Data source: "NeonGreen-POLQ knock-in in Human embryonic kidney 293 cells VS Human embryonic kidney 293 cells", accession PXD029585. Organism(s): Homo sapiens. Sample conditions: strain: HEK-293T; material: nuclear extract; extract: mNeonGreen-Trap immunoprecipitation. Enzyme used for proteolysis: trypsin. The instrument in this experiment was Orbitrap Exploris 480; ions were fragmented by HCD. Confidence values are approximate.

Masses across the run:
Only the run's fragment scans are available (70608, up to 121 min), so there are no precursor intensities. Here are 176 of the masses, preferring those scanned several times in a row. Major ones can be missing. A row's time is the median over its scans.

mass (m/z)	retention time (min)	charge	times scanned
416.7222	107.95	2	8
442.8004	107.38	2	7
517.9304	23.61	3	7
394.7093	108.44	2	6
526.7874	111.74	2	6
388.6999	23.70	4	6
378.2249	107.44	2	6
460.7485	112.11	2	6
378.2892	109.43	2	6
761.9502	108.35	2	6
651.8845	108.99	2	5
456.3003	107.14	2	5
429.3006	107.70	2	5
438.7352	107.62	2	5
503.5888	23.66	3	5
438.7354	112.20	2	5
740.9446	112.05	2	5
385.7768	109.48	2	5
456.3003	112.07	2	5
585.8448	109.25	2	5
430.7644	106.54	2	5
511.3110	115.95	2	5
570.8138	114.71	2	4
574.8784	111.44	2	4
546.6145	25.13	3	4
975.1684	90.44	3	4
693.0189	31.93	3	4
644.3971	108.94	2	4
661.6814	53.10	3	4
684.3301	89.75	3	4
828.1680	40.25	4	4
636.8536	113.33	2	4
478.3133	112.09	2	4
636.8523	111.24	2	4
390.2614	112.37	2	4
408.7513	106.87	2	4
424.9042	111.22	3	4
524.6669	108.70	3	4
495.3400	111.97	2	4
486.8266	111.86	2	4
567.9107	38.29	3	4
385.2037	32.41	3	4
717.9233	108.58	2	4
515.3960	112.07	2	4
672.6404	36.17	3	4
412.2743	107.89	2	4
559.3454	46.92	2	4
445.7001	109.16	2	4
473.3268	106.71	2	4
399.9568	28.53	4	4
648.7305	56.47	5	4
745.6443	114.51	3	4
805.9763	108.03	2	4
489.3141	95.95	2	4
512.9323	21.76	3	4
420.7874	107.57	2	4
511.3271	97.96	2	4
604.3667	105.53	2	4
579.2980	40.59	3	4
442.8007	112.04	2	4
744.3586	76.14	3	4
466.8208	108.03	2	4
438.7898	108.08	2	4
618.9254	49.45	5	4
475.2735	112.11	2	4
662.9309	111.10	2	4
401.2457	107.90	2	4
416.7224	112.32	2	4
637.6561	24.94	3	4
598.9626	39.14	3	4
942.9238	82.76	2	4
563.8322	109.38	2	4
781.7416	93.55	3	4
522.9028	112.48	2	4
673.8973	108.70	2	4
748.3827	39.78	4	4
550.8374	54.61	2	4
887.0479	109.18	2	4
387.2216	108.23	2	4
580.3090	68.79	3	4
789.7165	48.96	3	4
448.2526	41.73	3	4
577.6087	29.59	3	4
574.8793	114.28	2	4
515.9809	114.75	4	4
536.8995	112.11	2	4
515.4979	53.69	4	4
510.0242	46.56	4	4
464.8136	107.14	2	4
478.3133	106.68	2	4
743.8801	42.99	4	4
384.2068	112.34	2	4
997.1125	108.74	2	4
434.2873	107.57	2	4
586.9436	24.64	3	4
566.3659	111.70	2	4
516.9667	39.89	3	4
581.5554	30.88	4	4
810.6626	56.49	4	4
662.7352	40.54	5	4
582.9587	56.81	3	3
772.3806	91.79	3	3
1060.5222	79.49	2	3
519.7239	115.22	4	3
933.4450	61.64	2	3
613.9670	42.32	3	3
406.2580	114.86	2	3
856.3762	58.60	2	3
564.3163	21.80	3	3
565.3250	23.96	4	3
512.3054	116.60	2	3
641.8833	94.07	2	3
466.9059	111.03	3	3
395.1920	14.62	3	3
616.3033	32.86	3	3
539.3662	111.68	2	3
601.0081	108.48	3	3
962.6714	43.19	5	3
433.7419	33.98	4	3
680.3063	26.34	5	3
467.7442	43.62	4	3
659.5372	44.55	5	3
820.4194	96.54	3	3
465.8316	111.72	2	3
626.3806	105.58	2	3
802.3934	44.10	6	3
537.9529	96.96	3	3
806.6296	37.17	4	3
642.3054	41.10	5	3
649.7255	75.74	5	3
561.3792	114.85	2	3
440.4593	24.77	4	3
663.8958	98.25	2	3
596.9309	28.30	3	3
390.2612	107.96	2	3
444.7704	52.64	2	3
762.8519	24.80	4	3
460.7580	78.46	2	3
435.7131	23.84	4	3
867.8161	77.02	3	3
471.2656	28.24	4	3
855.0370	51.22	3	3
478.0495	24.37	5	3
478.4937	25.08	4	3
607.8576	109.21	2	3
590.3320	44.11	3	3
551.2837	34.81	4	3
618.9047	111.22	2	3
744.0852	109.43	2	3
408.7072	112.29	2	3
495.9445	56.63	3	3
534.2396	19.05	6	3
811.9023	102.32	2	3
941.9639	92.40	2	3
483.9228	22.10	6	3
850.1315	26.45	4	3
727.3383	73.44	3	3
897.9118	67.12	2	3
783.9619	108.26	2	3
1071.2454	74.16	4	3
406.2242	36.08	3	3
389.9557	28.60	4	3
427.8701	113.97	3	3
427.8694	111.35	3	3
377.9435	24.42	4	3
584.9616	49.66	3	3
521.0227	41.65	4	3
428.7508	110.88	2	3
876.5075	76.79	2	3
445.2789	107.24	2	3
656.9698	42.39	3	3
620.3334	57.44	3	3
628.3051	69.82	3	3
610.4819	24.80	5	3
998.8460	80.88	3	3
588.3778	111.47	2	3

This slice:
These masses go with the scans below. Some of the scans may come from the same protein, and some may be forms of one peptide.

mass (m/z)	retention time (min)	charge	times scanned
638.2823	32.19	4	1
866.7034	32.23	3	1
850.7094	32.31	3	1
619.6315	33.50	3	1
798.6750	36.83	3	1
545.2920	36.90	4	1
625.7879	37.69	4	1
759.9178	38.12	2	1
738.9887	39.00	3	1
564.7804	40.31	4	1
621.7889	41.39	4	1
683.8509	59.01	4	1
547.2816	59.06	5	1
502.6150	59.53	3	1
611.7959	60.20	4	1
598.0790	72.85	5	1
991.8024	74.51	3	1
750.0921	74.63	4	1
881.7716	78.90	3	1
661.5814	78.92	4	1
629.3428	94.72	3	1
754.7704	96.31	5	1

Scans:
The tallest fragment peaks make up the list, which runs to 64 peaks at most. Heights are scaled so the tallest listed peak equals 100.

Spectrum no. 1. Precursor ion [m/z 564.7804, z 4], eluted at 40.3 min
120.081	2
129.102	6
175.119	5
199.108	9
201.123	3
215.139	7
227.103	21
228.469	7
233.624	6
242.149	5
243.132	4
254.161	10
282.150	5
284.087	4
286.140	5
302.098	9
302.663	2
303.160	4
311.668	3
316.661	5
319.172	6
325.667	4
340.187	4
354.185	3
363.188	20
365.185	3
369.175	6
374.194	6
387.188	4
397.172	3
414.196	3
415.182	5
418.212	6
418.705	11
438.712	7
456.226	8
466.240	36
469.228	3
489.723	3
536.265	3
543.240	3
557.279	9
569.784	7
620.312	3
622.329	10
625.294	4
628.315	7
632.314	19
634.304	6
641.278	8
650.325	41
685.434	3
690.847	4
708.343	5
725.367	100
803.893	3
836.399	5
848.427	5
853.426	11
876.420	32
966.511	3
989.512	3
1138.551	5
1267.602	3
Peak annotations: 175.12 is y(1), 319.17 is y(3), 456.23 is y(4), 557.28 is y(5), 628.32 is y(6), 725.37 is y(7), 363.19 is y(7)²⁺, 853.43 is y(8), 966.51 is y(9), 1138.55 is y(11), 569.78 is y(11)²⁺, 1267.60 is y(12), 634.30 is y(12)²⁺, 690.85 is y(13)²⁺, 803.89 is y(15)²⁺, 536.27 is y(15)³⁺, 254.16 is b(2), 466.24 is b(4), 233.62 is b(4)²⁺, 282.15 is b(5)²⁺, 650.33 is b(6), 325.67 is b(6)²⁺, 374.19 is b(7)²⁺, 876.42 is b(8), 438.71 is b(8)²⁺, 989.51 is b(9), 708.34 is y(7)-NH3, 354.19 is y(7)-H2O²⁺, 836.40 is y(8)-NH3, 418.21 is y(8)-H2O²⁺, 418.71 is y(8)-NH3²⁺, 625.29 is y(12)-H2O²⁺, 632.31 is b(6)-H2O, 316.66 is b(6)-H2O²⁺, 365.19 is b(7)-H2O²⁺, 622.33 is a(6), 848.43 is a(8), 199.11 is int(PE-CO), 215.14 is int(EI-CO), 227.10 is int(PE), 242.15 is int(LQ), 243.13 is int(EI), 284.09 is int(EGD-H2O), 286.14 is int(GDL), 302.10 is int(EGD), 340.19 is int(PEI), 397.17 is int(PDPS), 414.20 is int(GDLQ), 415.18 is int(IEGD), 469.23 is int(PEIE), 641.28 is int(PEIEGD)
Best hit: PRPDPSPEIEGDLQPATHGSR
Conf.: 90%
Source protein: NADH dehydrogenase [ubiquinone] 1 alpha subcomplex subunit 8 (NDUFA8, P51970)

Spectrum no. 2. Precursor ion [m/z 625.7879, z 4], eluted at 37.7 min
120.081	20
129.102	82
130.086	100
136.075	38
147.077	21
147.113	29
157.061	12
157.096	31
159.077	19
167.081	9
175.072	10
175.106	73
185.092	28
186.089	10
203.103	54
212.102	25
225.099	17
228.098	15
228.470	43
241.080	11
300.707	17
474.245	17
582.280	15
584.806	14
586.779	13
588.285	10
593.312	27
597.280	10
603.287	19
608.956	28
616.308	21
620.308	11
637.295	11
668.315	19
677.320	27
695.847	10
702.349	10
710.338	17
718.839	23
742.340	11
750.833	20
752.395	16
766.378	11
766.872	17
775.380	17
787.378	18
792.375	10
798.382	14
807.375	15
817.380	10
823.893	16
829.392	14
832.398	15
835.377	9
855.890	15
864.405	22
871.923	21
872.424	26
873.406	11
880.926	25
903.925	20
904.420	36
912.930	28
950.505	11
Peak annotations: 300.71 is y(4)²⁺, 474.25 is y(7)²⁺, 677.32 is y(10)²⁺, 750.83 is y(11)²⁺, 807.38 is y(12)²⁺, 864.41 is y(13)²⁺, 912.93 is y(14)²⁺, 608.96 is y(14)³⁺, 203.10 is b(2), 586.78 is y(9)-H2O²⁺, 668.32 is y(10)-H2O²⁺, 718.84 is y(11)-CH4SO²⁺, 775.38 is y(12)-CH4SO²⁺, 798.38 is y(12)-H2O²⁺, 832.40 is y(13)-CH4SO²⁺, 855.89 is y(13)-NH3²⁺, 880.93 is y(14)-CH4SO²⁺, 903.93 is y(14)-H2O²⁺, 904.42 is y(14)-NH3²⁺, 185.09 is b(2)-H2O, 175.11 is a(2), 136.08 is immonium Y
Best hit: TTSSANNPNLM(+15.99)YQDECDRRLR
Conf.: 90%
Source protein: Probable ATP-dependent RNA helicase DDX17 (DDX17, Q92841)

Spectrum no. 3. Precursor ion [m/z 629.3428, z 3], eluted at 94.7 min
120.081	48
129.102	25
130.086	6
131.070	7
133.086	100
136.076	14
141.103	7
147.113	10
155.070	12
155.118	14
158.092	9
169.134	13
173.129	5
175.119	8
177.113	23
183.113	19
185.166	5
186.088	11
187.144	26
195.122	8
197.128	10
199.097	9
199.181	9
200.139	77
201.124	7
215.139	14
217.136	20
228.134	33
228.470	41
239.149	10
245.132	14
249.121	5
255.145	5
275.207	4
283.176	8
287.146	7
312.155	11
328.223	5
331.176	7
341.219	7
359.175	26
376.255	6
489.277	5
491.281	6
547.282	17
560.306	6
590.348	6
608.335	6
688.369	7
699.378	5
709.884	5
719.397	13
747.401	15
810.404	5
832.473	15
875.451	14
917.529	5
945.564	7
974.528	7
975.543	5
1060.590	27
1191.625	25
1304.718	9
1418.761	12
Peak annotations: 175.12 is y(1), 547.28 is y(5), 747.40 is y(7), 875.45 is y(8), 974.53 is y(9), 186.09 is b(2), 255.15 is y(2)-NH3, 158.09 is a(2), 120.08 is immonium F
Best hit: NAGNPVVFIVQSLSSTPR
Conf.: 90%
Source protein: InaD-like protein (PATJ, Q8NI35)

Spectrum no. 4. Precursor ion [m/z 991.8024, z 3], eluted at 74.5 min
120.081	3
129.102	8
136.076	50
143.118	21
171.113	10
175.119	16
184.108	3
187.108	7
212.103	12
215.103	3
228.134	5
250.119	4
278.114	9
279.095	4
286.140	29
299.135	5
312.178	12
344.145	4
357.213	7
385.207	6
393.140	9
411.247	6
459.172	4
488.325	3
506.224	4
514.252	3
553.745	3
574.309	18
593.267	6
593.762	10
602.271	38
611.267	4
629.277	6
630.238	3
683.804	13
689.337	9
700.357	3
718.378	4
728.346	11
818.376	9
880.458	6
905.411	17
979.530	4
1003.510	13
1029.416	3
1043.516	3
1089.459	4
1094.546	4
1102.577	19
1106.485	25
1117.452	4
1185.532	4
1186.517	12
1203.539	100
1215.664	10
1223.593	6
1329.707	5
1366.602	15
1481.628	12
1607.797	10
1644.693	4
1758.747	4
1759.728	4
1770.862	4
Peak annotations: 175.12 is y(1), 312.18 is y(2), 411.25 is y(3), 574.31 is y(4), 689.34 is y(5), 818.38 is y(6), 905.41 is y(7), 1106.49 is y(9), 553.75 is y(9)²⁺, 1203.54 is y(10), 602.27 is y(10)²⁺, 1366.60 is y(11), 683.80 is y(11)²⁺, 1481.63 is y(12), 1644.69 is y(13), 1758.75 is y(14), 171.11 is b(2), 286.14 is b(3), 385.21 is b(4), 514.25 is b(5), 629.28 is b(6), 728.35 is b(7), 1003.51 is b(9), 1102.58 is b(10), 1215.66 is b(11), 1329.71 is b(12), 1607.80 is b(14), 1770.86 is b(15), 1089.46 is y(9)-NH3, 1185.53 is y(10)-H2O, 1186.52 is y(10)-NH3, 593.27 is y(10)-H2O²⁺, 593.76 is y(10)-NH3²⁺, 611.27 is b(6)-H2O, 143.12 is a(2), 357.21 is a(4), 184.11 is int(PN-CO), 187.11 is int(DV-CO), 212.10 is int(PN), 215.10 is int(DV), 228.13 is int(IN), 250.12 is int(NY-CO), 278.11 is int(NY), 299.14 is int(PNS), 344.15 is int(DVE), 393.14 is int(NYD), 459.17 is int(DVED), 488.33 is int(KFVI), 506.22 is int(INYD), 630.24 is int(PNSSED), 120.08 is immonium F, 136.08 is immonium Y
Best hit: GLDVEDVKFVINYDYPNSSEDYVHR
Conf.: 99%
Source protein: Probable ATP-dependent RNA helicase DDX17 (DDX17, Q92841)

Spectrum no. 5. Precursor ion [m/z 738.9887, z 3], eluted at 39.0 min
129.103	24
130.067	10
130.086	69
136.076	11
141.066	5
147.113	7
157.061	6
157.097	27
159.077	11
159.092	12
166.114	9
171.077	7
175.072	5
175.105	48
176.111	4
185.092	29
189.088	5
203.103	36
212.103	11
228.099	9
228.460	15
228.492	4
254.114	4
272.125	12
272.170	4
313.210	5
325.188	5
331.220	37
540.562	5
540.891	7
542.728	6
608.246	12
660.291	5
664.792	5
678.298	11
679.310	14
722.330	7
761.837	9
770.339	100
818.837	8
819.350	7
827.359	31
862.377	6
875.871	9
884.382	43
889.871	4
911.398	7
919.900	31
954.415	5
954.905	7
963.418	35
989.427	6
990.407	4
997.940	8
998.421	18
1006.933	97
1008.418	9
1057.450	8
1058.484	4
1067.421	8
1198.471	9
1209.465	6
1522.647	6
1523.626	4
Relative to scan 2, this peptide measures about 285.18 Da lighter. The peaks in common include scan 2's b(2). Moved by the same mass, divided by the ion's charge: that scan's y(11)²⁺ to 608.25 (y(9)²⁺ here), y(12)²⁺ to 664.79 (y(10)²⁺ here), y(14)²⁺ to 770.34 (y(12)²⁺ here).
Peak annotations: 331.22 is y(2), 166.11 is y(2)²⁺, 678.30 is y(5), 542.73 is y(8)²⁺, 608.25 is y(9)²⁺, 664.79 is y(10)²⁺, 770.34 is y(12)²⁺, 827.36 is y(13)²⁺, 884.38 is y(14)²⁺, 919.90 is y(15)²⁺, 963.42 is y(16)²⁺, 1006.93 is y(17)²⁺, 1057.45 is y(18)²⁺, 203.10 is b(2), 313.21 is y(2)-H2O, 660.29 is y(5)-H2O, 1067.42 is y(8)-NH3, 1198.47 is y(9)-NH3, 1522.65 is y(12)-NH3, 875.87 is y(14)-NH3²⁺, 954.42 is y(16)-H2O²⁺, 954.91 is y(16)-NH3²⁺, 998.42 is y(17)-NH3²⁺, 185.09 is b(2)-H2O, 272.13 is b(3)-H2O, 175.11 is a(2), 141.07 is int(SA-H2O), 157.06 is int(SS-H2O), 159.08 is int(SA), 171.08 is int(TS-H2O), 175.07 is int(SS), 189.09 is int(TS), 212.10 is int(NP), 325.19 is int(PNL), 136.08 is immonium Y
Best hit: TTSSANNPNLMYQDECDRR
Conf.: 99%
Source protein: Probable ATP-dependent RNA helicase DDX17 (DDX17, Q92841)

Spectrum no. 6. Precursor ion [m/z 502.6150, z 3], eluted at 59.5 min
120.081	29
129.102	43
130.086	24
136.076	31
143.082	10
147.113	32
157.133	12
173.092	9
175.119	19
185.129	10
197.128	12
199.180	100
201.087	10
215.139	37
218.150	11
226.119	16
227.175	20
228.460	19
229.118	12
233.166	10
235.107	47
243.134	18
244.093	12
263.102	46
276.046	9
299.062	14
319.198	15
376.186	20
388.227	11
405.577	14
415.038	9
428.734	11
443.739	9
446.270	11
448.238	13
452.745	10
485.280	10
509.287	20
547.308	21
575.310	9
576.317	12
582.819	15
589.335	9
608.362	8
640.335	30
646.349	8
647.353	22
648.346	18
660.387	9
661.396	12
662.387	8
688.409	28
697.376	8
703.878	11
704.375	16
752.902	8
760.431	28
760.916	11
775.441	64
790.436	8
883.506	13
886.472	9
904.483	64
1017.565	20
Peak annotations: 175.12 is y(1), 688.41 is y(6), 775.44 is y(7), 388.23 is y(7)²⁺, 904.48 is y(8), 452.75 is y(8)²⁺, 1017.57 is y(9), 509.29 is y(9)²⁺, 582.82 is y(10)²⁺, 640.34 is y(11)²⁺, 227.18 is b(2), 485.28 is y(4)-H2O, 886.47 is y(8)-H2O, 443.74 is y(8)-H2O²⁺, 199.18 is a(2), 376.19 is int(IDF), 120.08 is immonium F
Best hit: LIDFLESGKTNLR
Conf.: 99%
Source protein: Probable ATP-dependent RNA helicase DDX17 (DDX17, Q92841)

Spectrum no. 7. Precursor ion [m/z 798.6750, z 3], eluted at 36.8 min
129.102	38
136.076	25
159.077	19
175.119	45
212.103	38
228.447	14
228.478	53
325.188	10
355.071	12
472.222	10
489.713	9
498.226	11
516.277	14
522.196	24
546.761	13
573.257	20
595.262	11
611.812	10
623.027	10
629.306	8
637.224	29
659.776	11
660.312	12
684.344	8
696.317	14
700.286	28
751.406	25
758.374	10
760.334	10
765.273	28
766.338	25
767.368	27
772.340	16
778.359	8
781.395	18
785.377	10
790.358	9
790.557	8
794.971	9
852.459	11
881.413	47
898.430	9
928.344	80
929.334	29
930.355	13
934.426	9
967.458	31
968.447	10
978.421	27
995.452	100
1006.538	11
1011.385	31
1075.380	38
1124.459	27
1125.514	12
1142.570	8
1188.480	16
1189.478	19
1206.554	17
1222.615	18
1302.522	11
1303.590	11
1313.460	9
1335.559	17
Peak annotations: 175.12 is y(1), 522.20 is y(4), 637.22 is y(5), 765.27 is y(6), 928.34 is y(7), 1075.38 is y(8), 1188.48 is y(9), 1302.52 is y(10), 700.29 is y(11)²⁺, 767.37 is b(7), 881.41 is b(8), 995.45 is b(9), 498.23 is b(9)²⁺, 546.76 is b(10)²⁺, 1206.55 is b(11), 660.31 is b(12)²⁺, 1011.39 is y(8)-CH4SO, 1335.56 is y(11)-CH4SO, 978.42 is b(9)-NH3, 489.71 is b(9)-NH3²⁺, 595.26 is b(11)-NH3²⁺, 967.46 is a(9), 159.08 is int(SA), 212.10 is int(NP), 325.19 is int(PNL), 472.22 is int(PNLM(+15.99)), 136.08 is immonium Y, 1189.48 is y(9) isotope
Best hit: YRTTSSANNPNLM(+15.99)YQDECDR
Conf.: 99%
Source protein: Probable ATP-dependent RNA helicase DDX17 (DDX17, Q92841)

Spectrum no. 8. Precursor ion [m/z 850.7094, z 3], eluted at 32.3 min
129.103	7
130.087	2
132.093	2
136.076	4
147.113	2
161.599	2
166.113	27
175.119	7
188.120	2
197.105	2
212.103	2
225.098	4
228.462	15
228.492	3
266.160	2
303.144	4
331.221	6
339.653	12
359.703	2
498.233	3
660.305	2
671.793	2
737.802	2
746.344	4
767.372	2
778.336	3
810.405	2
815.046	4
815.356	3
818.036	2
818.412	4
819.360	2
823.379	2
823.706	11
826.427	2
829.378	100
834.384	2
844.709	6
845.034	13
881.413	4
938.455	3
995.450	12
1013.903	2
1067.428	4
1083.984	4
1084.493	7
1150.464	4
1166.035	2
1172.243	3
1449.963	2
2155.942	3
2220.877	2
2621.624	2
Compared with scan 7, the neutral mass is about 156.10 Da heavier. The peaks in common include that scan's b(7), b(8), b(9), b(9)²⁺ and y(1). Shifted by that mass, divided by the ion's charge: scan 7's y(11)²⁺ to 778.34 (y(12)²⁺ here).
Peak annotations: 175.12 is y(1), 331.22 is y(2), 166.11 is y(2)²⁺, 339.65 is y(5)²⁺, 778.34 is y(12)²⁺, 767.37 is b(7), 881.41 is b(8), 995.45 is b(9), 498.23 is b(9)²⁺, 1067.43 is y(8)-NH3, 303.14 is b(2)-NH3, 829.38 is p-CH4SO³⁺, 844.71 is p-H2O³⁺, 845.03 is p-NH3³⁺, 136.08 is immonium Y
Best hit: YRTTSSANNPNLM(+15.99)YQDECDRR
Conf.: 90%
Source protein: Probable ATP-dependent RNA helicase DDX17 (DDX17, Q92841)

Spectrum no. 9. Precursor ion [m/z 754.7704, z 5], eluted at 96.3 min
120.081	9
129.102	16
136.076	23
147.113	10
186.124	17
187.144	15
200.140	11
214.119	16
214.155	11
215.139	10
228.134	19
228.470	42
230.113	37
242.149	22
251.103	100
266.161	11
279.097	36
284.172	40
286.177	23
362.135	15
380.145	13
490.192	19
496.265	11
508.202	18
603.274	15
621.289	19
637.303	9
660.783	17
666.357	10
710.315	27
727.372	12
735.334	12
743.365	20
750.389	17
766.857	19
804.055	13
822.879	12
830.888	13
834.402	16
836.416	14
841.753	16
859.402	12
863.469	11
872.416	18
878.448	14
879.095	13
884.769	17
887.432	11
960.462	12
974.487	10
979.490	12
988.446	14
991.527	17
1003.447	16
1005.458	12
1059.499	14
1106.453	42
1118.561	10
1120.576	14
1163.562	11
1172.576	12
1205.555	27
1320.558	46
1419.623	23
Peak annotations: 147.11 is y(1), 284.17 is y(2), 743.37 is y(6), 872.42 is y(7), 1003.45 is y(8), 1106.45 is y(9), 603.27 is y(10)²⁺, 1320.56 is y(11), 660.78 is y(11)²⁺, 1419.62 is y(12), 710.32 is y(12)²⁺, 766.86 is y(13)²⁺, 830.89 is y(14)²⁺, 887.43 is y(15)²⁺, 804.06 is y(21)³⁺, 841.75 is y(22)³⁺, 884.77 is y(23)³⁺, 960.46 is y(25)³⁺, 979.49 is y(26)³⁺, 279.10 is b(2), 380.15 is b(3), 508.20 is b(4), 621.29 is b(5), 735.33 is b(6), 834.40 is b(7), 1005.46 is b(9), 1118.56 is b(10), 129.10 is y(1)-H2O, 266.16 is y(2)-H2O, 362.14 is b(3)-H2O, 490.19 is b(4)-H2O, 988.45 is b(9)-NH3, 251.10 is a(2), 186.12 is int(NV-CO), 200.14 is int(IN-CO), 214.12 is int(NV), 214.16 is int(QI-CO), 228.13 is int(IN), 230.11 is int(TQ), 242.15 is int(QI), 136.08 is immonium Y
Best hit: DYTQINVGNLELSANHNILQIVDVCMESEKDHK
Conf.: 99%
Source protein: Probable ATP-dependent RNA helicase DDX17 (DDX17, Q92841)

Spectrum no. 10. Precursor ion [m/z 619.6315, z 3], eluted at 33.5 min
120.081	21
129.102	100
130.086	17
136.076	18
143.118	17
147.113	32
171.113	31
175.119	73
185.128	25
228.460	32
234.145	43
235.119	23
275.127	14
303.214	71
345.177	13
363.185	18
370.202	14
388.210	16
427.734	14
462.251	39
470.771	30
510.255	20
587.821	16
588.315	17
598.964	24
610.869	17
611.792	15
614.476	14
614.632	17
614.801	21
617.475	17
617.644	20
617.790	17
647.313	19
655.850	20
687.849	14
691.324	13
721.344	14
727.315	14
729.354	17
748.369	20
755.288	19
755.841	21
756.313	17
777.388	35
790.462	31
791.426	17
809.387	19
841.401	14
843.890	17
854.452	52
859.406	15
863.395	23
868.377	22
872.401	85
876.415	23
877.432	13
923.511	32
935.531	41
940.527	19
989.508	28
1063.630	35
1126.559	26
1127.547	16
Peak annotations: 147.11 is y(1), 234.15 is y(2), 363.19 is y(3), 510.26 is y(4), 647.31 is y(5), 748.37 is y(6), 876.42 is y(7), 989.51 is y(8), 1126.56 is y(9), 729.35 is y(12)²⁺, 843.89 is y(15)²⁺, 872.40 is y(16)²⁺, 171.11 is b(2), 868.38 is b(9), 129.10 is y(1)-H2O, 130.09 is y(1)-NH3, 345.18 is y(3)-H2O, 863.40 is y(16)-H2O²⁺, 143.12 is a(2), 120.08 is immonium F
Best hit: IGGGDTTEHIQTHFESK
Conf.: 98%
Source protein: AT-rich interactive domain-containing protein 1A (ARID1A, O14497) (or a close relative)

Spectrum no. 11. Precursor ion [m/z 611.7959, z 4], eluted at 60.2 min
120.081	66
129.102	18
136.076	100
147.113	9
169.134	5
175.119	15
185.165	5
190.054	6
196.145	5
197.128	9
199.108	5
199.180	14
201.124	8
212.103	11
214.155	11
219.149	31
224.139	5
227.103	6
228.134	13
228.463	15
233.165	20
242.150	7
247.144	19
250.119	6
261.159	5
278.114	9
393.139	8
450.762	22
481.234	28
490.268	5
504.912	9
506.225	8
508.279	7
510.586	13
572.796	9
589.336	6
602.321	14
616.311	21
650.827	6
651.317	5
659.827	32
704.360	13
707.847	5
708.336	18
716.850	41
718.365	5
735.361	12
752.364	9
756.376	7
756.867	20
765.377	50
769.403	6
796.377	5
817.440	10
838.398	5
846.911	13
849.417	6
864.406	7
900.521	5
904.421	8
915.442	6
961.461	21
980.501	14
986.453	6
Peak annotations: 175.12 is y(1), 900.52 is y(7), 450.76 is y(7)²⁺, 508.28 is y(8)²⁺, 572.80 is y(9)²⁺, 616.31 is y(10)²⁺, 659.83 is y(11)²⁺, 716.85 is y(12)²⁺, 765.38 is y(13)²⁺, 510.59 is y(13)³⁺, 846.91 is y(14)²⁺, 904.42 is y(15)²⁺, 247.14 is b(2), 752.36 is b(6), 650.83 is y(11)-H2O²⁺, 651.32 is y(11)-NH3²⁺, 707.85 is y(12)-H2O²⁺, 708.34 is y(12)-NH3²⁺, 756.38 is y(13)-H2O²⁺, 756.87 is y(13)-NH3²⁺, 838.40 is y(14)-NH3²⁺, 219.15 is a(2), 212.10 is int(PN), 228.13 is int(IN), 250.12 is int(NY-CO), 278.11 is int(NY), 393.14 is int(NYD), 490.27 is int(VINY), 506.23 is int(INYD), 120.08 is immonium F, 136.08 is immonium Y
Best hit: FVINYDYPNSSEDYVHRIGR
Conf.: 99%
Source protein: Probable ATP-dependent RNA helicase DDX17 (DDX17, Q92841)

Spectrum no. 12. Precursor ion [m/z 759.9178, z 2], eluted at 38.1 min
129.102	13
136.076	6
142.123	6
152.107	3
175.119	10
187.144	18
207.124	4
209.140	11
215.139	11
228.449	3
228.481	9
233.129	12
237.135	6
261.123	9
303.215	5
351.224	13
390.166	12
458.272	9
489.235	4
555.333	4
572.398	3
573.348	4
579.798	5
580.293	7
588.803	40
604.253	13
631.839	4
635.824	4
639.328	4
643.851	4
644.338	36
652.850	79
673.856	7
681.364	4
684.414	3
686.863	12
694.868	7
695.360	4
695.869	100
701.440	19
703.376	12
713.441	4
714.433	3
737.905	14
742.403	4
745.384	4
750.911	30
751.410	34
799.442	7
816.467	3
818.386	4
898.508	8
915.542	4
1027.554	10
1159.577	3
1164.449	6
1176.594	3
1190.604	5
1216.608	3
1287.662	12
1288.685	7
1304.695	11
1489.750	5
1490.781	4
Peak annotations: 303.22 is y(2), 572.40 is y(4), 701.44 is y(5), 816.47 is y(6), 915.54 is y(7), 458.27 is y(7)²⁺, 1304.70 is y(10), 652.85 is y(10)²⁺, 215.14 is b(2), 818.39 is b(7), 1216.61 is b(10), 686.86 is b(11)²⁺, 129.10 is y(1)-H2O, 684.41 is y(5)-NH3, 799.44 is y(6)-NH3, 898.51 is y(7)-NH3, 1027.55 is y(8)-NH3, 1190.60 is y(9)-NH3, 1287.66 is y(10)-NH3, 643.85 is y(10)-H2O²⁺, 644.34 is y(10)-NH3²⁺, 187.14 is a(2), 750.91 is p-H2O²⁺, 751.41 is p-NH3²⁺, 233.13 is int(PY-CO), 261.12 is int(PY), 390.17 is int(PYE), 489.24 is int(PYEV), 555.33 is int(ELRR), 136.08 is immonium Y
Best hit: LTPYEVDELRRK
Conf.: 99%
Source protein: Probable ATP-dependent RNA helicase DDX17 (DDX17, Q92841)

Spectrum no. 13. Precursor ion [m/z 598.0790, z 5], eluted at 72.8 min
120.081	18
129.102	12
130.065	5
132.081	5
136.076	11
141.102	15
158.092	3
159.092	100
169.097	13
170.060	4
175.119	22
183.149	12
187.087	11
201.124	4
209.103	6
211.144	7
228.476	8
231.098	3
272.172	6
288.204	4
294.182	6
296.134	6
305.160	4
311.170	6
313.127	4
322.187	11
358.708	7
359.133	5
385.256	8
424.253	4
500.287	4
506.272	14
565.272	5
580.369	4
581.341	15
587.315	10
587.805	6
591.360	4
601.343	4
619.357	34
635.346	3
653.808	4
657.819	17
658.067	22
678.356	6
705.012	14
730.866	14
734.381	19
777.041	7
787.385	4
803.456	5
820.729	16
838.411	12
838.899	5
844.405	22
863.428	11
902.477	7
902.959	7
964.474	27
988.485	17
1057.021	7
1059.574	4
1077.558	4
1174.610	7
Peak annotations: 175.12 is y(1), 322.19 is y(2), 565.27 is y(4), 678.36 is y(5), 730.87 is y(11)²⁺, 838.41 is y(13)²⁺, 988.49 is y(16)²⁺, 1057.02 is y(17)²⁺, 705.01 is y(17)³⁺, 777.04 is y(19)³⁺, 820.73 is y(20)³⁺, 844.41 is y(21)³⁺, 359.13 is b(3), 158.09 is y(1)-NH3, 305.16 is y(2)-NH3, 141.10 is int(PA-CO), 169.10 is int(PA), 120.08 is immonium F, 159.09 is immonium W
Best hit: DGWPAMCIHGDKSQPERDWVLNEFR
Conf.: 99%
Source protein: Probable ATP-dependent RNA helicase DDX17 (DDX17, Q92841)

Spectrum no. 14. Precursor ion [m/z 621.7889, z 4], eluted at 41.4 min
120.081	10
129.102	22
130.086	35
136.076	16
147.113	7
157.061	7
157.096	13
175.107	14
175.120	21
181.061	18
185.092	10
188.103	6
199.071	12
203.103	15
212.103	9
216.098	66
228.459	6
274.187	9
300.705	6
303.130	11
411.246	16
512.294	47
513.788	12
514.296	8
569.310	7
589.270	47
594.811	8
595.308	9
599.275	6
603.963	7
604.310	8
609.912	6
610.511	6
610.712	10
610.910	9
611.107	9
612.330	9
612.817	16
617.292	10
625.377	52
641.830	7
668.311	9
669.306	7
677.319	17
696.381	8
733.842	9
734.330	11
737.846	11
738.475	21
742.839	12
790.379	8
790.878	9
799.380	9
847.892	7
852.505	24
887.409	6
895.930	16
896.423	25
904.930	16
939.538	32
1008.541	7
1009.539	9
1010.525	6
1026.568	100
Compared with scan 2, the neutral mass is about 16.00 Da lighter. Shared peaks include that scan's b(2), y(4)²⁺ and y(10)²⁺. Shifted by that mass, divided by the ion's charge: scan 2's y(11)²⁺ to 742.84, y(12)²⁺ to 799.38, y(14)²⁺ to 904.93.
Peak annotations: 175.12 is y(1), 300.71 is y(4)²⁺, 677.32 is y(10)²⁺, 742.84 is y(11)²⁺, 799.38 is y(12)²⁺, 904.93 is y(14)²⁺, 203.10 is b(2), 668.31 is y(10)-H2O²⁺, 734.33 is y(11)-NH3²⁺, 790.38 is y(12)-H2O²⁺, 847.89 is y(13)-NH3²⁺, 895.93 is y(14)-H2O²⁺, 896.42 is y(14)-NH3²⁺, 185.09 is b(2)-H2O, 175.11 is a(2), 617.29 is p-H2O⁴⁺, 136.08 is immonium Y, 790.88 is y(12)-H2O²⁺ isotope
Best hit: TTSSANNPNLMYQDECDRRLR
Conf.: 90%
Source protein: Probable ATP-dependent RNA helicase DDX17 (DDX17, Q92841)

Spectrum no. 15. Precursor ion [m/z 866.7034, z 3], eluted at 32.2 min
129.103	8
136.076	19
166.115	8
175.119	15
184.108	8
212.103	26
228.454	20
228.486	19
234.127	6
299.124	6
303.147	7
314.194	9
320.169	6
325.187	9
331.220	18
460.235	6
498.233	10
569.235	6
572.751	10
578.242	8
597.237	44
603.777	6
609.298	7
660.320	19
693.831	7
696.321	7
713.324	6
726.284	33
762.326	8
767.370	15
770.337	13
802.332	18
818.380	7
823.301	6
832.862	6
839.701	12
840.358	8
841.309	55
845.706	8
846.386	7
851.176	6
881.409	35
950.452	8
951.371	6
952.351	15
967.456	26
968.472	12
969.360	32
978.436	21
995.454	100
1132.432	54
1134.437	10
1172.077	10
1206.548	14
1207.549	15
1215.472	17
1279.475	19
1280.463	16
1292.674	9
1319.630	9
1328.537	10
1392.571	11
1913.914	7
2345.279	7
Compared with scan 8, this peptide measures about 47.98 Da heavier. Shared peaks include scan 8's b(7), b(8), b(9), b(9)²⁺, y(1), y(2) and y(2)²⁺. Shifted by that mass, divided by the ion's charge: scan 8's y(12)²⁺ to 802.33.
Peak annotations: 175.12 is y(1), 331.22 is y(2), 166.12 is y(2)²⁺, 597.24 is y(4), 299.12 is y(4)²⁺, 726.28 is y(5), 841.31 is y(6), 969.36 is y(7), 1132.43 is y(8), 1279.48 is y(9), 802.33 is y(12)²⁺, 320.17 is b(2), 609.30 is b(5), 696.32 is b(6), 767.37 is b(7), 881.41 is b(8), 995.45 is b(9), 498.23 is b(9)²⁺, 1206.55 is b(11), 603.78 is b(11)²⁺, 1319.63 is b(12), 660.32 is b(12)²⁺, 1134.44 is b(19)²⁺, 314.19 is y(2)-NH3, 823.30 is y(6)-H2O, 951.37 is y(7)-H2O, 952.35 is y(7)-NH3, 1215.47 is y(9)-CH4SO, 303.15 is b(2)-NH3, 978.44 is b(9)-NH3, 967.46 is a(9), 184.11 is int(NP-CO), 212.10 is int(NP), 325.19 is int(PNL), 136.08 is immonium Y, 1207.55 is b(11) isotope
Best hit: YRTTSSANNPNLM(+15.99)YQDEC(+47.98)DRR
Conf.: 90%
Source protein: Probable ATP-dependent RNA helicase DDX17 (DDX17, Q92841)

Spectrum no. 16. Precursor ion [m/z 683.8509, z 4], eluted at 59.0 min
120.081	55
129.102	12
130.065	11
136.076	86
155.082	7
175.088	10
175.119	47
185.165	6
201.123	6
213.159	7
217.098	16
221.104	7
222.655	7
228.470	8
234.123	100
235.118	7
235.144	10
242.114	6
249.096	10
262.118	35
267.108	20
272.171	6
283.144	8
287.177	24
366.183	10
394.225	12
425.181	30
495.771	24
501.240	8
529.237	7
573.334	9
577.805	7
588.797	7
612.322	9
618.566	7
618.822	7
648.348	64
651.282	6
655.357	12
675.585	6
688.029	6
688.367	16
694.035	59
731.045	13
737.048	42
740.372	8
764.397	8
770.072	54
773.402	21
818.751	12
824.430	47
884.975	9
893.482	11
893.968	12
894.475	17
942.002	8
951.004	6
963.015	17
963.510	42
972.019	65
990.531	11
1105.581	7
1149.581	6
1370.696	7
Peak annotations: 175.12 is y(1), 222.66 is y(3)²⁺, 287.18 is y(4)²⁺, 688.37 is y(5), 394.23 is y(6)²⁺, 588.80 is y(9)²⁺, 972.02 is y(16)²⁺, 648.35 is y(16)³⁺, 694.04 is y(17)³⁺, 737.05 is y(18)³⁺, 770.07 is y(19)³⁺, 577.81 is y(19)⁴⁺, 824.43 is y(20)³⁺, 262.12 is b(2), 425.18 is b(3), 963.02 is y(16)-H2O²⁺, 963.51 is y(16)-NH3²⁺, 234.12 is a(2), 235.12 is int(HP), 249.10 is int(EH-H2O), 267.11 is int(EH), 529.24 is int(YVEH), 120.08 is immonium F, 136.08 is immonium Y
Best hit: NFYVEHPEVARLTPYEVDELRR
Conf.: 99%
Source protein: Probable ATP-dependent RNA helicase DDX17 (DDX17, Q92841)

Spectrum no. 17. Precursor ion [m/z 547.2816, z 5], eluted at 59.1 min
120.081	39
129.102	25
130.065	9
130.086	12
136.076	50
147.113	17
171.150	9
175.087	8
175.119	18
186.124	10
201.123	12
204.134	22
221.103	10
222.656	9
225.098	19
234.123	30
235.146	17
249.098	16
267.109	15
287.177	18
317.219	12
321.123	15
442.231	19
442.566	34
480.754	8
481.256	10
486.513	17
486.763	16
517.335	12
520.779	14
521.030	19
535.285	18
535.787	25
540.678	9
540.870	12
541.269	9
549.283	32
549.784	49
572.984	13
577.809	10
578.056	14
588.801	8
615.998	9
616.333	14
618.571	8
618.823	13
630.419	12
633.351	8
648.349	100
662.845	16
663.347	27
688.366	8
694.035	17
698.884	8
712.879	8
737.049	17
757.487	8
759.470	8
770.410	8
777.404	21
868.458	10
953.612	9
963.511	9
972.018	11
Same neutral mass as scan 16, at another charge and at about the same time. Shared peaks include scan 16's y(3)²⁺, y(4)²⁺, y(5), y(9)²⁺, y(16)²⁺, y(16)³⁺, y(17)³⁺ and y(18)³⁺.
Peak annotations: 175.12 is y(1), 222.66 is y(3)²⁺, 287.18 is y(4)²⁺, 688.37 is y(5), 588.80 is y(9)²⁺, 572.98 is y(14)³⁺, 616.00 is y(15)³⁺, 972.02 is y(16)²⁺, 648.35 is y(16)³⁺, 694.04 is y(17)³⁺, 737.05 is y(18)³⁺, 770.41 is y(6)-NH3, 963.51 is y(16)-NH3²⁺, 234.12 is a(2), 120.08 is immonium F, 136.08 is immonium Y, 616.33 is y(15)³⁺ isotope
Best hit: NFYVEHPEVARLTPYEVDELRR
Conf.: 90%
Source protein: Probable ATP-dependent RNA helicase DDX17 (DDX17, Q92841)

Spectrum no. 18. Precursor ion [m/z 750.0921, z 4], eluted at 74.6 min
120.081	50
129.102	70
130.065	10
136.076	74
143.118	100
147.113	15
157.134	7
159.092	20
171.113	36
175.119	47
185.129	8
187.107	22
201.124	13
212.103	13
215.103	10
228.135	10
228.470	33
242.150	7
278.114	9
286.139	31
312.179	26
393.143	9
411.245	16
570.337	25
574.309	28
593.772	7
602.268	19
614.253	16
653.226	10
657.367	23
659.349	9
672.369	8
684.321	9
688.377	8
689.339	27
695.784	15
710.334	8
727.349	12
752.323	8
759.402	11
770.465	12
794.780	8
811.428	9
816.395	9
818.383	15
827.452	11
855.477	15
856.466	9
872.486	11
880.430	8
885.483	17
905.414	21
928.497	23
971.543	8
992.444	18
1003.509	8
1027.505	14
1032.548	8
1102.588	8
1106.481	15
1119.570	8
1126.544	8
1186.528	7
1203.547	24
Against scan 4, this peptide measures about 23.95 Da heavier. Shared peaks include that scan's y(3), y(4), y(5), y(6), y(7), y(9), y(10) and y(10)²⁺. Moved by the same mass: that scan's b(6) to 653.23, b(10) to 1126.54.
Peak annotations: 175.12 is y(1), 312.18 is y(2), 411.25 is y(3), 574.31 is y(4), 689.34 is y(5), 818.38 is y(6), 905.41 is y(7), 992.44 is y(8), 1106.48 is y(9), 1203.55 is y(10), 602.27 is y(10)²⁺, 171.11 is b(2), 286.14 is b(3), 653.23 is b(6), 1126.54 is b(10), 816.40 is b(14)²⁺, 1186.53 is y(10)-NH3, 143.12 is a(2), 187.11 is int(DV-CO), 212.10 is int(PN), 215.10 is int(DV), 228.14 is int(IN), 278.11 is int(NY), 393.14 is int(NYD), 120.08 is immonium F, 136.08 is immonium Y
Best hit: GLDVEDVKFVINYDYPNSSEDYVHR with an aluminium ion in place of three protons (+23.958 Da); the site is not settled
Conf.: 90%
Source protein: Probable ATP-dependent RNA helicase DDX17 (DDX17, Q92841)

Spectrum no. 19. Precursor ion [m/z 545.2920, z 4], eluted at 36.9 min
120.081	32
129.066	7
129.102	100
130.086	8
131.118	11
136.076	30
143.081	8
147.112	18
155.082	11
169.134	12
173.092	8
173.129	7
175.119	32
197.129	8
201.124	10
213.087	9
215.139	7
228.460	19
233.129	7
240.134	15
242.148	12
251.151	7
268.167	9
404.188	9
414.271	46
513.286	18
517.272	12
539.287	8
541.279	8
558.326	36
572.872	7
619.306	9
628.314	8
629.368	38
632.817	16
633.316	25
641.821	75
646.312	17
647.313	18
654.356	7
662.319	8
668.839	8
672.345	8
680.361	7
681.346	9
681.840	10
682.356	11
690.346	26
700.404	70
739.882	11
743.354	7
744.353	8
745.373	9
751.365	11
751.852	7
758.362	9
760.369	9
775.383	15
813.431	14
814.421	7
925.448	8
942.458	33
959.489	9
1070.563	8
Peak annotations: 147.11 is y(1), 414.27 is y(4), 251.15 is y(5)²⁺, 558.33 is y(6), 629.37 is y(7), 700.40 is y(8), 813.43 is b(8), 942.46 is b(9), 1070.56 is b(10), 641.82 is b(12)²⁺, 690.35 is b(13)²⁺, 739.88 is b(14)²⁺, 517.27 is b(15)³⁺, 129.10 is y(1)-H2O, 130.09 is y(1)-NH3, 242.15 is y(5)-H2O²⁺, 925.45 is b(9)-NH3, 632.82 is b(12)-H2O²⁺, 633.32 is b(12)-NH3²⁺, 681.35 is b(13)-H2O²⁺, 681.84 is b(13)-NH3²⁺, 129.07 is int(GA), 143.08 is int(AA), 155.08 is int(PG), 169.13 is int(PV-CO), 197.13 is int(PV), 213.09 is int(PD), 268.17 is int(PVA)
Best hit: QREGTGALEKPDPVAAGSPGLK
Conf.: 99%
Source protein: Zinc finger protein 764 (ZNF764, Q96H86) (or a close relative)

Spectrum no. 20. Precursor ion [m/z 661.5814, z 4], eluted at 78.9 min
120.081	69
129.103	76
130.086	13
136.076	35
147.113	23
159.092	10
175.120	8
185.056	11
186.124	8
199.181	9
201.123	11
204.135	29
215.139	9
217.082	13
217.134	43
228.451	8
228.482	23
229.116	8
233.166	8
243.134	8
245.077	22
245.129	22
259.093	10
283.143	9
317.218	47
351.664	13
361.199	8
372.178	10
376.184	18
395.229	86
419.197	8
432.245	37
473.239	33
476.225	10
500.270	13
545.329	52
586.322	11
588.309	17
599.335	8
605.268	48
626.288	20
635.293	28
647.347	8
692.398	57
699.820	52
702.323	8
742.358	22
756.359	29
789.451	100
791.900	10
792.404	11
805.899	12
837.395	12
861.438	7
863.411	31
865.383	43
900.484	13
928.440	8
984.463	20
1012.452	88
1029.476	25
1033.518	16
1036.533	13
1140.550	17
Peak annotations: 147.11 is y(1), 204.14 is y(2), 317.22 is y(3), 432.25 is y(4), 545.33 is y(5), 692.40 is y(6), 789.45 is y(7), 395.23 is y(7)²⁺, 1033.52 is y(9), 361.20 is b(3), 476.23 is b(4), 605.27 is b(5), 702.32 is b(6), 351.66 is b(6)²⁺, 865.38 is b(7), 1012.45 is b(8), 1140.55 is b(9), 635.29 is b(10)²⁺, 699.82 is b(11)²⁺, 756.36 is b(12)²⁺, 805.90 is b(13)²⁺, 863.41 is b(14)²⁺, 129.10 is y(1)-H2O, 130.09 is y(1)-NH3, 186.12 is y(2)-H2O, 900.48 is y(8)-H2O, 626.29 is b(10)-H2O²⁺, 837.40 is a(7), 984.46 is a(8), 201.12 is int(LD-CO), 215.14 is int(EL-CO), 217.08 is int(DE-CO), 217.13 is int(PF-CO), 229.12 is int(LD), 243.13 is int(EL), 245.08 is int(DE), 245.13 is int(PF), 259.09 is int(EE), 372.18 is int(EEL), 376.18 is int(FLD), 473.24 is int(PFLD), 500.27 is int(KEEL), 586.32 is int(PFLDL), 120.08 is immonium F, 136.08 is immonium Y
Best hit: GFRDEPYFKEELVDEPFLDLGK
Conf.: 99%
Source protein: InaD-like protein (PATJ, Q8NI35)

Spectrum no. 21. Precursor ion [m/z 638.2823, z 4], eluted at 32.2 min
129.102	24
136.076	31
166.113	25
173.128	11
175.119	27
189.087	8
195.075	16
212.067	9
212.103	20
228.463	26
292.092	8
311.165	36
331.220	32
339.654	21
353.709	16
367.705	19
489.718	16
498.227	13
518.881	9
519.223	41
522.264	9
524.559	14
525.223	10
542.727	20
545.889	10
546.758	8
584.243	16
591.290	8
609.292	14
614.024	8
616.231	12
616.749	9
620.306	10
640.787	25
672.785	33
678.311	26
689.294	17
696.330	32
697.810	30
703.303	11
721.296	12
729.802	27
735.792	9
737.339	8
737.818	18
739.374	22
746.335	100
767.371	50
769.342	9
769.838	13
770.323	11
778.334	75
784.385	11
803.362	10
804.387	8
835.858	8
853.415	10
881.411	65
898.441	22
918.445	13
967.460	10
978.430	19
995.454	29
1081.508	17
Same neutral mass as scan 8, at another charge and at about the same time. Shared peaks include scan 8's b(8), b(9), b(9)²⁺, y(1), y(2), y(2)²⁺, y(5)²⁺ and y(12)²⁺.
Peak annotations: 175.12 is y(1), 331.22 is y(2), 166.11 is y(2)²⁺, 339.65 is y(5)²⁺, 542.73 is y(8)²⁺, 672.79 is y(10)²⁺, 729.80 is y(11)²⁺, 778.33 is y(12)²⁺, 519.22 is y(12)³⁺, 522.26 is b(4), 609.29 is b(5), 696.33 is b(6), 767.37 is b(7), 881.41 is b(8), 995.45 is b(9), 498.23 is b(9)²⁺, 546.76 is b(10)²⁺, 640.79 is y(10)-CH4SO²⁺, 697.81 is y(11)-CH4SO²⁺, 721.30 is y(11)-NH3²⁺, 746.34 is y(12)-CH4SO²⁺, 591.29 is b(5)-H2O, 978.43 is b(9)-NH3, 489.72 is b(9)-NH3²⁺, 739.37 is a(7), 853.42 is a(8), 967.46 is a(9), 189.09 is int(TS), 212.10 is int(NP), 136.08 is immonium Y
Best hit: YRTTSSANNPNLM(+15.99)YQDECDRR
Conf.: 99%
Source protein: Probable ATP-dependent RNA helicase DDX17 (DDX17, Q92841)

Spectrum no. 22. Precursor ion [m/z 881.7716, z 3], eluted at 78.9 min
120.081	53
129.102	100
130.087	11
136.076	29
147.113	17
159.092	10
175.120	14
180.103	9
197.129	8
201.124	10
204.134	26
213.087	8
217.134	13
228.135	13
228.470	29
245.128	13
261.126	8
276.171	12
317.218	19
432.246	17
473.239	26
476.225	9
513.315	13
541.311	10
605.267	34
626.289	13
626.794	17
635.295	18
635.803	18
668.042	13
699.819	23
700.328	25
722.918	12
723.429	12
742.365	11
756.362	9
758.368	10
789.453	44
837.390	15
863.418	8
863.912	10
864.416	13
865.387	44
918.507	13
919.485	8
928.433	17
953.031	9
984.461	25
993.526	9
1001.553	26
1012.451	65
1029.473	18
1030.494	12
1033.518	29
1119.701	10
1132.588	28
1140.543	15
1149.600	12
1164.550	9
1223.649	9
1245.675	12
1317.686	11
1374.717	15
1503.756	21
The same neutral mass as scan 20, at another charge and at about the same time. Shared peaks include scan 20's b(12)²⁺, b(14)²⁺, y(1), y(2), y(3), y(4), y(7) and y(9).
Peak annotations: 147.11 is y(1), 204.13 is y(2), 317.22 is y(3), 432.25 is y(4), 789.45 is y(7), 1033.52 is y(9), 1132.59 is y(10), 1245.68 is y(11), 1374.72 is y(12), 1503.76 is y(13), 476.23 is b(4), 605.27 is b(5), 865.39 is b(7), 1012.45 is b(8), 1140.54 is b(9), 635.30 is b(10)²⁺, 699.82 is b(11)²⁺, 756.36 is b(12)²⁺, 863.42 is b(14)²⁺, 129.10 is y(1)-H2O, 130.09 is y(1)-NH3, 626.29 is b(10)-H2O²⁺, 837.39 is a(7), 984.46 is a(8), 217.13 is int(PF-CO), 245.13 is int(PF), 276.17 is int(FK), 473.24 is int(PFLD), 120.08 is immonium F, 136.08 is immonium Y, 626.79 is b(10)-H2O²⁺ isotope, 863.91 is b(14)²⁺ isotope, 864.42 is b(14)²⁺ 2nd isotope
Best hit: GFRDEPYFKEELVDEPFLDLGK
Conf.: 99%
Source protein: InaD-like protein (PATJ, Q8NI35)

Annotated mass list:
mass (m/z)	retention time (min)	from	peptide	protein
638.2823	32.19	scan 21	YRTTSSANNPNLM(+15.99)YQDECDRR	DDX17
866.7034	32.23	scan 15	YRTTSSANNPNLM(+15.99)YQDEC(+47.98)DRR	DDX17
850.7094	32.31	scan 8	YRTTSSANNPNLM(+15.99)YQDECDRR	DDX17
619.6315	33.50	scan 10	IGGGDTTEHIQTHFESK	ARID1A (or a close relative)
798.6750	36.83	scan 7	YRTTSSANNPNLM(+15.99)YQDECDR	DDX17
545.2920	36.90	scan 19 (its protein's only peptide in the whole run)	QREGTGALEKPDPVAAGSPGLK	ZNF764 (or a close relative) (rests on one peptide)
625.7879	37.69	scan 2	TTSSANNPNLM(+15.99)YQDECDRRLR	DDX17
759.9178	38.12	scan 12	LTPYEVDELRRK	DDX17
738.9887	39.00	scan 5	TTSSANNPNLMYQDECDRR	DDX17
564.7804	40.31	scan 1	PRPDPSPEIEGDLQPATHGSR	NDUFA8
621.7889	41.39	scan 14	TTSSANNPNLMYQDECDRRLR	DDX17
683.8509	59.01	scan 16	NFYVEHPEVARLTPYEVDELRR	DDX17
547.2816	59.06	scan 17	NFYVEHPEVARLTPYEVDELRR	DDX17
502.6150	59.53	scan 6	LIDFLESGKTNLR	DDX17
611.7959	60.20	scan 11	FVINYDYPNSSEDYVHRIGR	DDX17
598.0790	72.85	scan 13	DGWPAMCIHGDKSQPERDWVLNEFR	DDX17
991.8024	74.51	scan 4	GLDVEDVKFVINYDYPNSSEDYVHR	DDX17
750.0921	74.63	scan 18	GLDVEDVKFVINYDYPNSSEDYVHR plus an aluminium ion in place of three protons (+23.958 Da), site not determined	DDX17
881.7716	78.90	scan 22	GFRDEPYFKEELVDEPFLDLGK	PATJ
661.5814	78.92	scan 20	GFRDEPYFKEELVDEPFLDLGK	PATJ
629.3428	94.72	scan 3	NAGNPVVFIVQSLSSTPR	PATJ
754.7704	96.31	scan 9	DYTQINVGNLELSANHNILQIVDVCMESEKDHK	DDX17

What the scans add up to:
- Scans 2, 4, 5, 6, 7, 8, 9, 11, 12, 13, 14, 15, 16, 17, 18 and 21: 11 peptides of Probable ATP-dependent RNA helicase DDX17 (DDX17, Q92841). These scans cover residues 133-155, 305-317, 373-405, 441-465, 481-508 and 567-589 of its 729 residues.
- Scans 3, 20 and 22: 2 peptides of InaD-like protein (PATJ, Q8NI35). These scans cover residues 814-835 and 1147-1164 of its 1801 residues.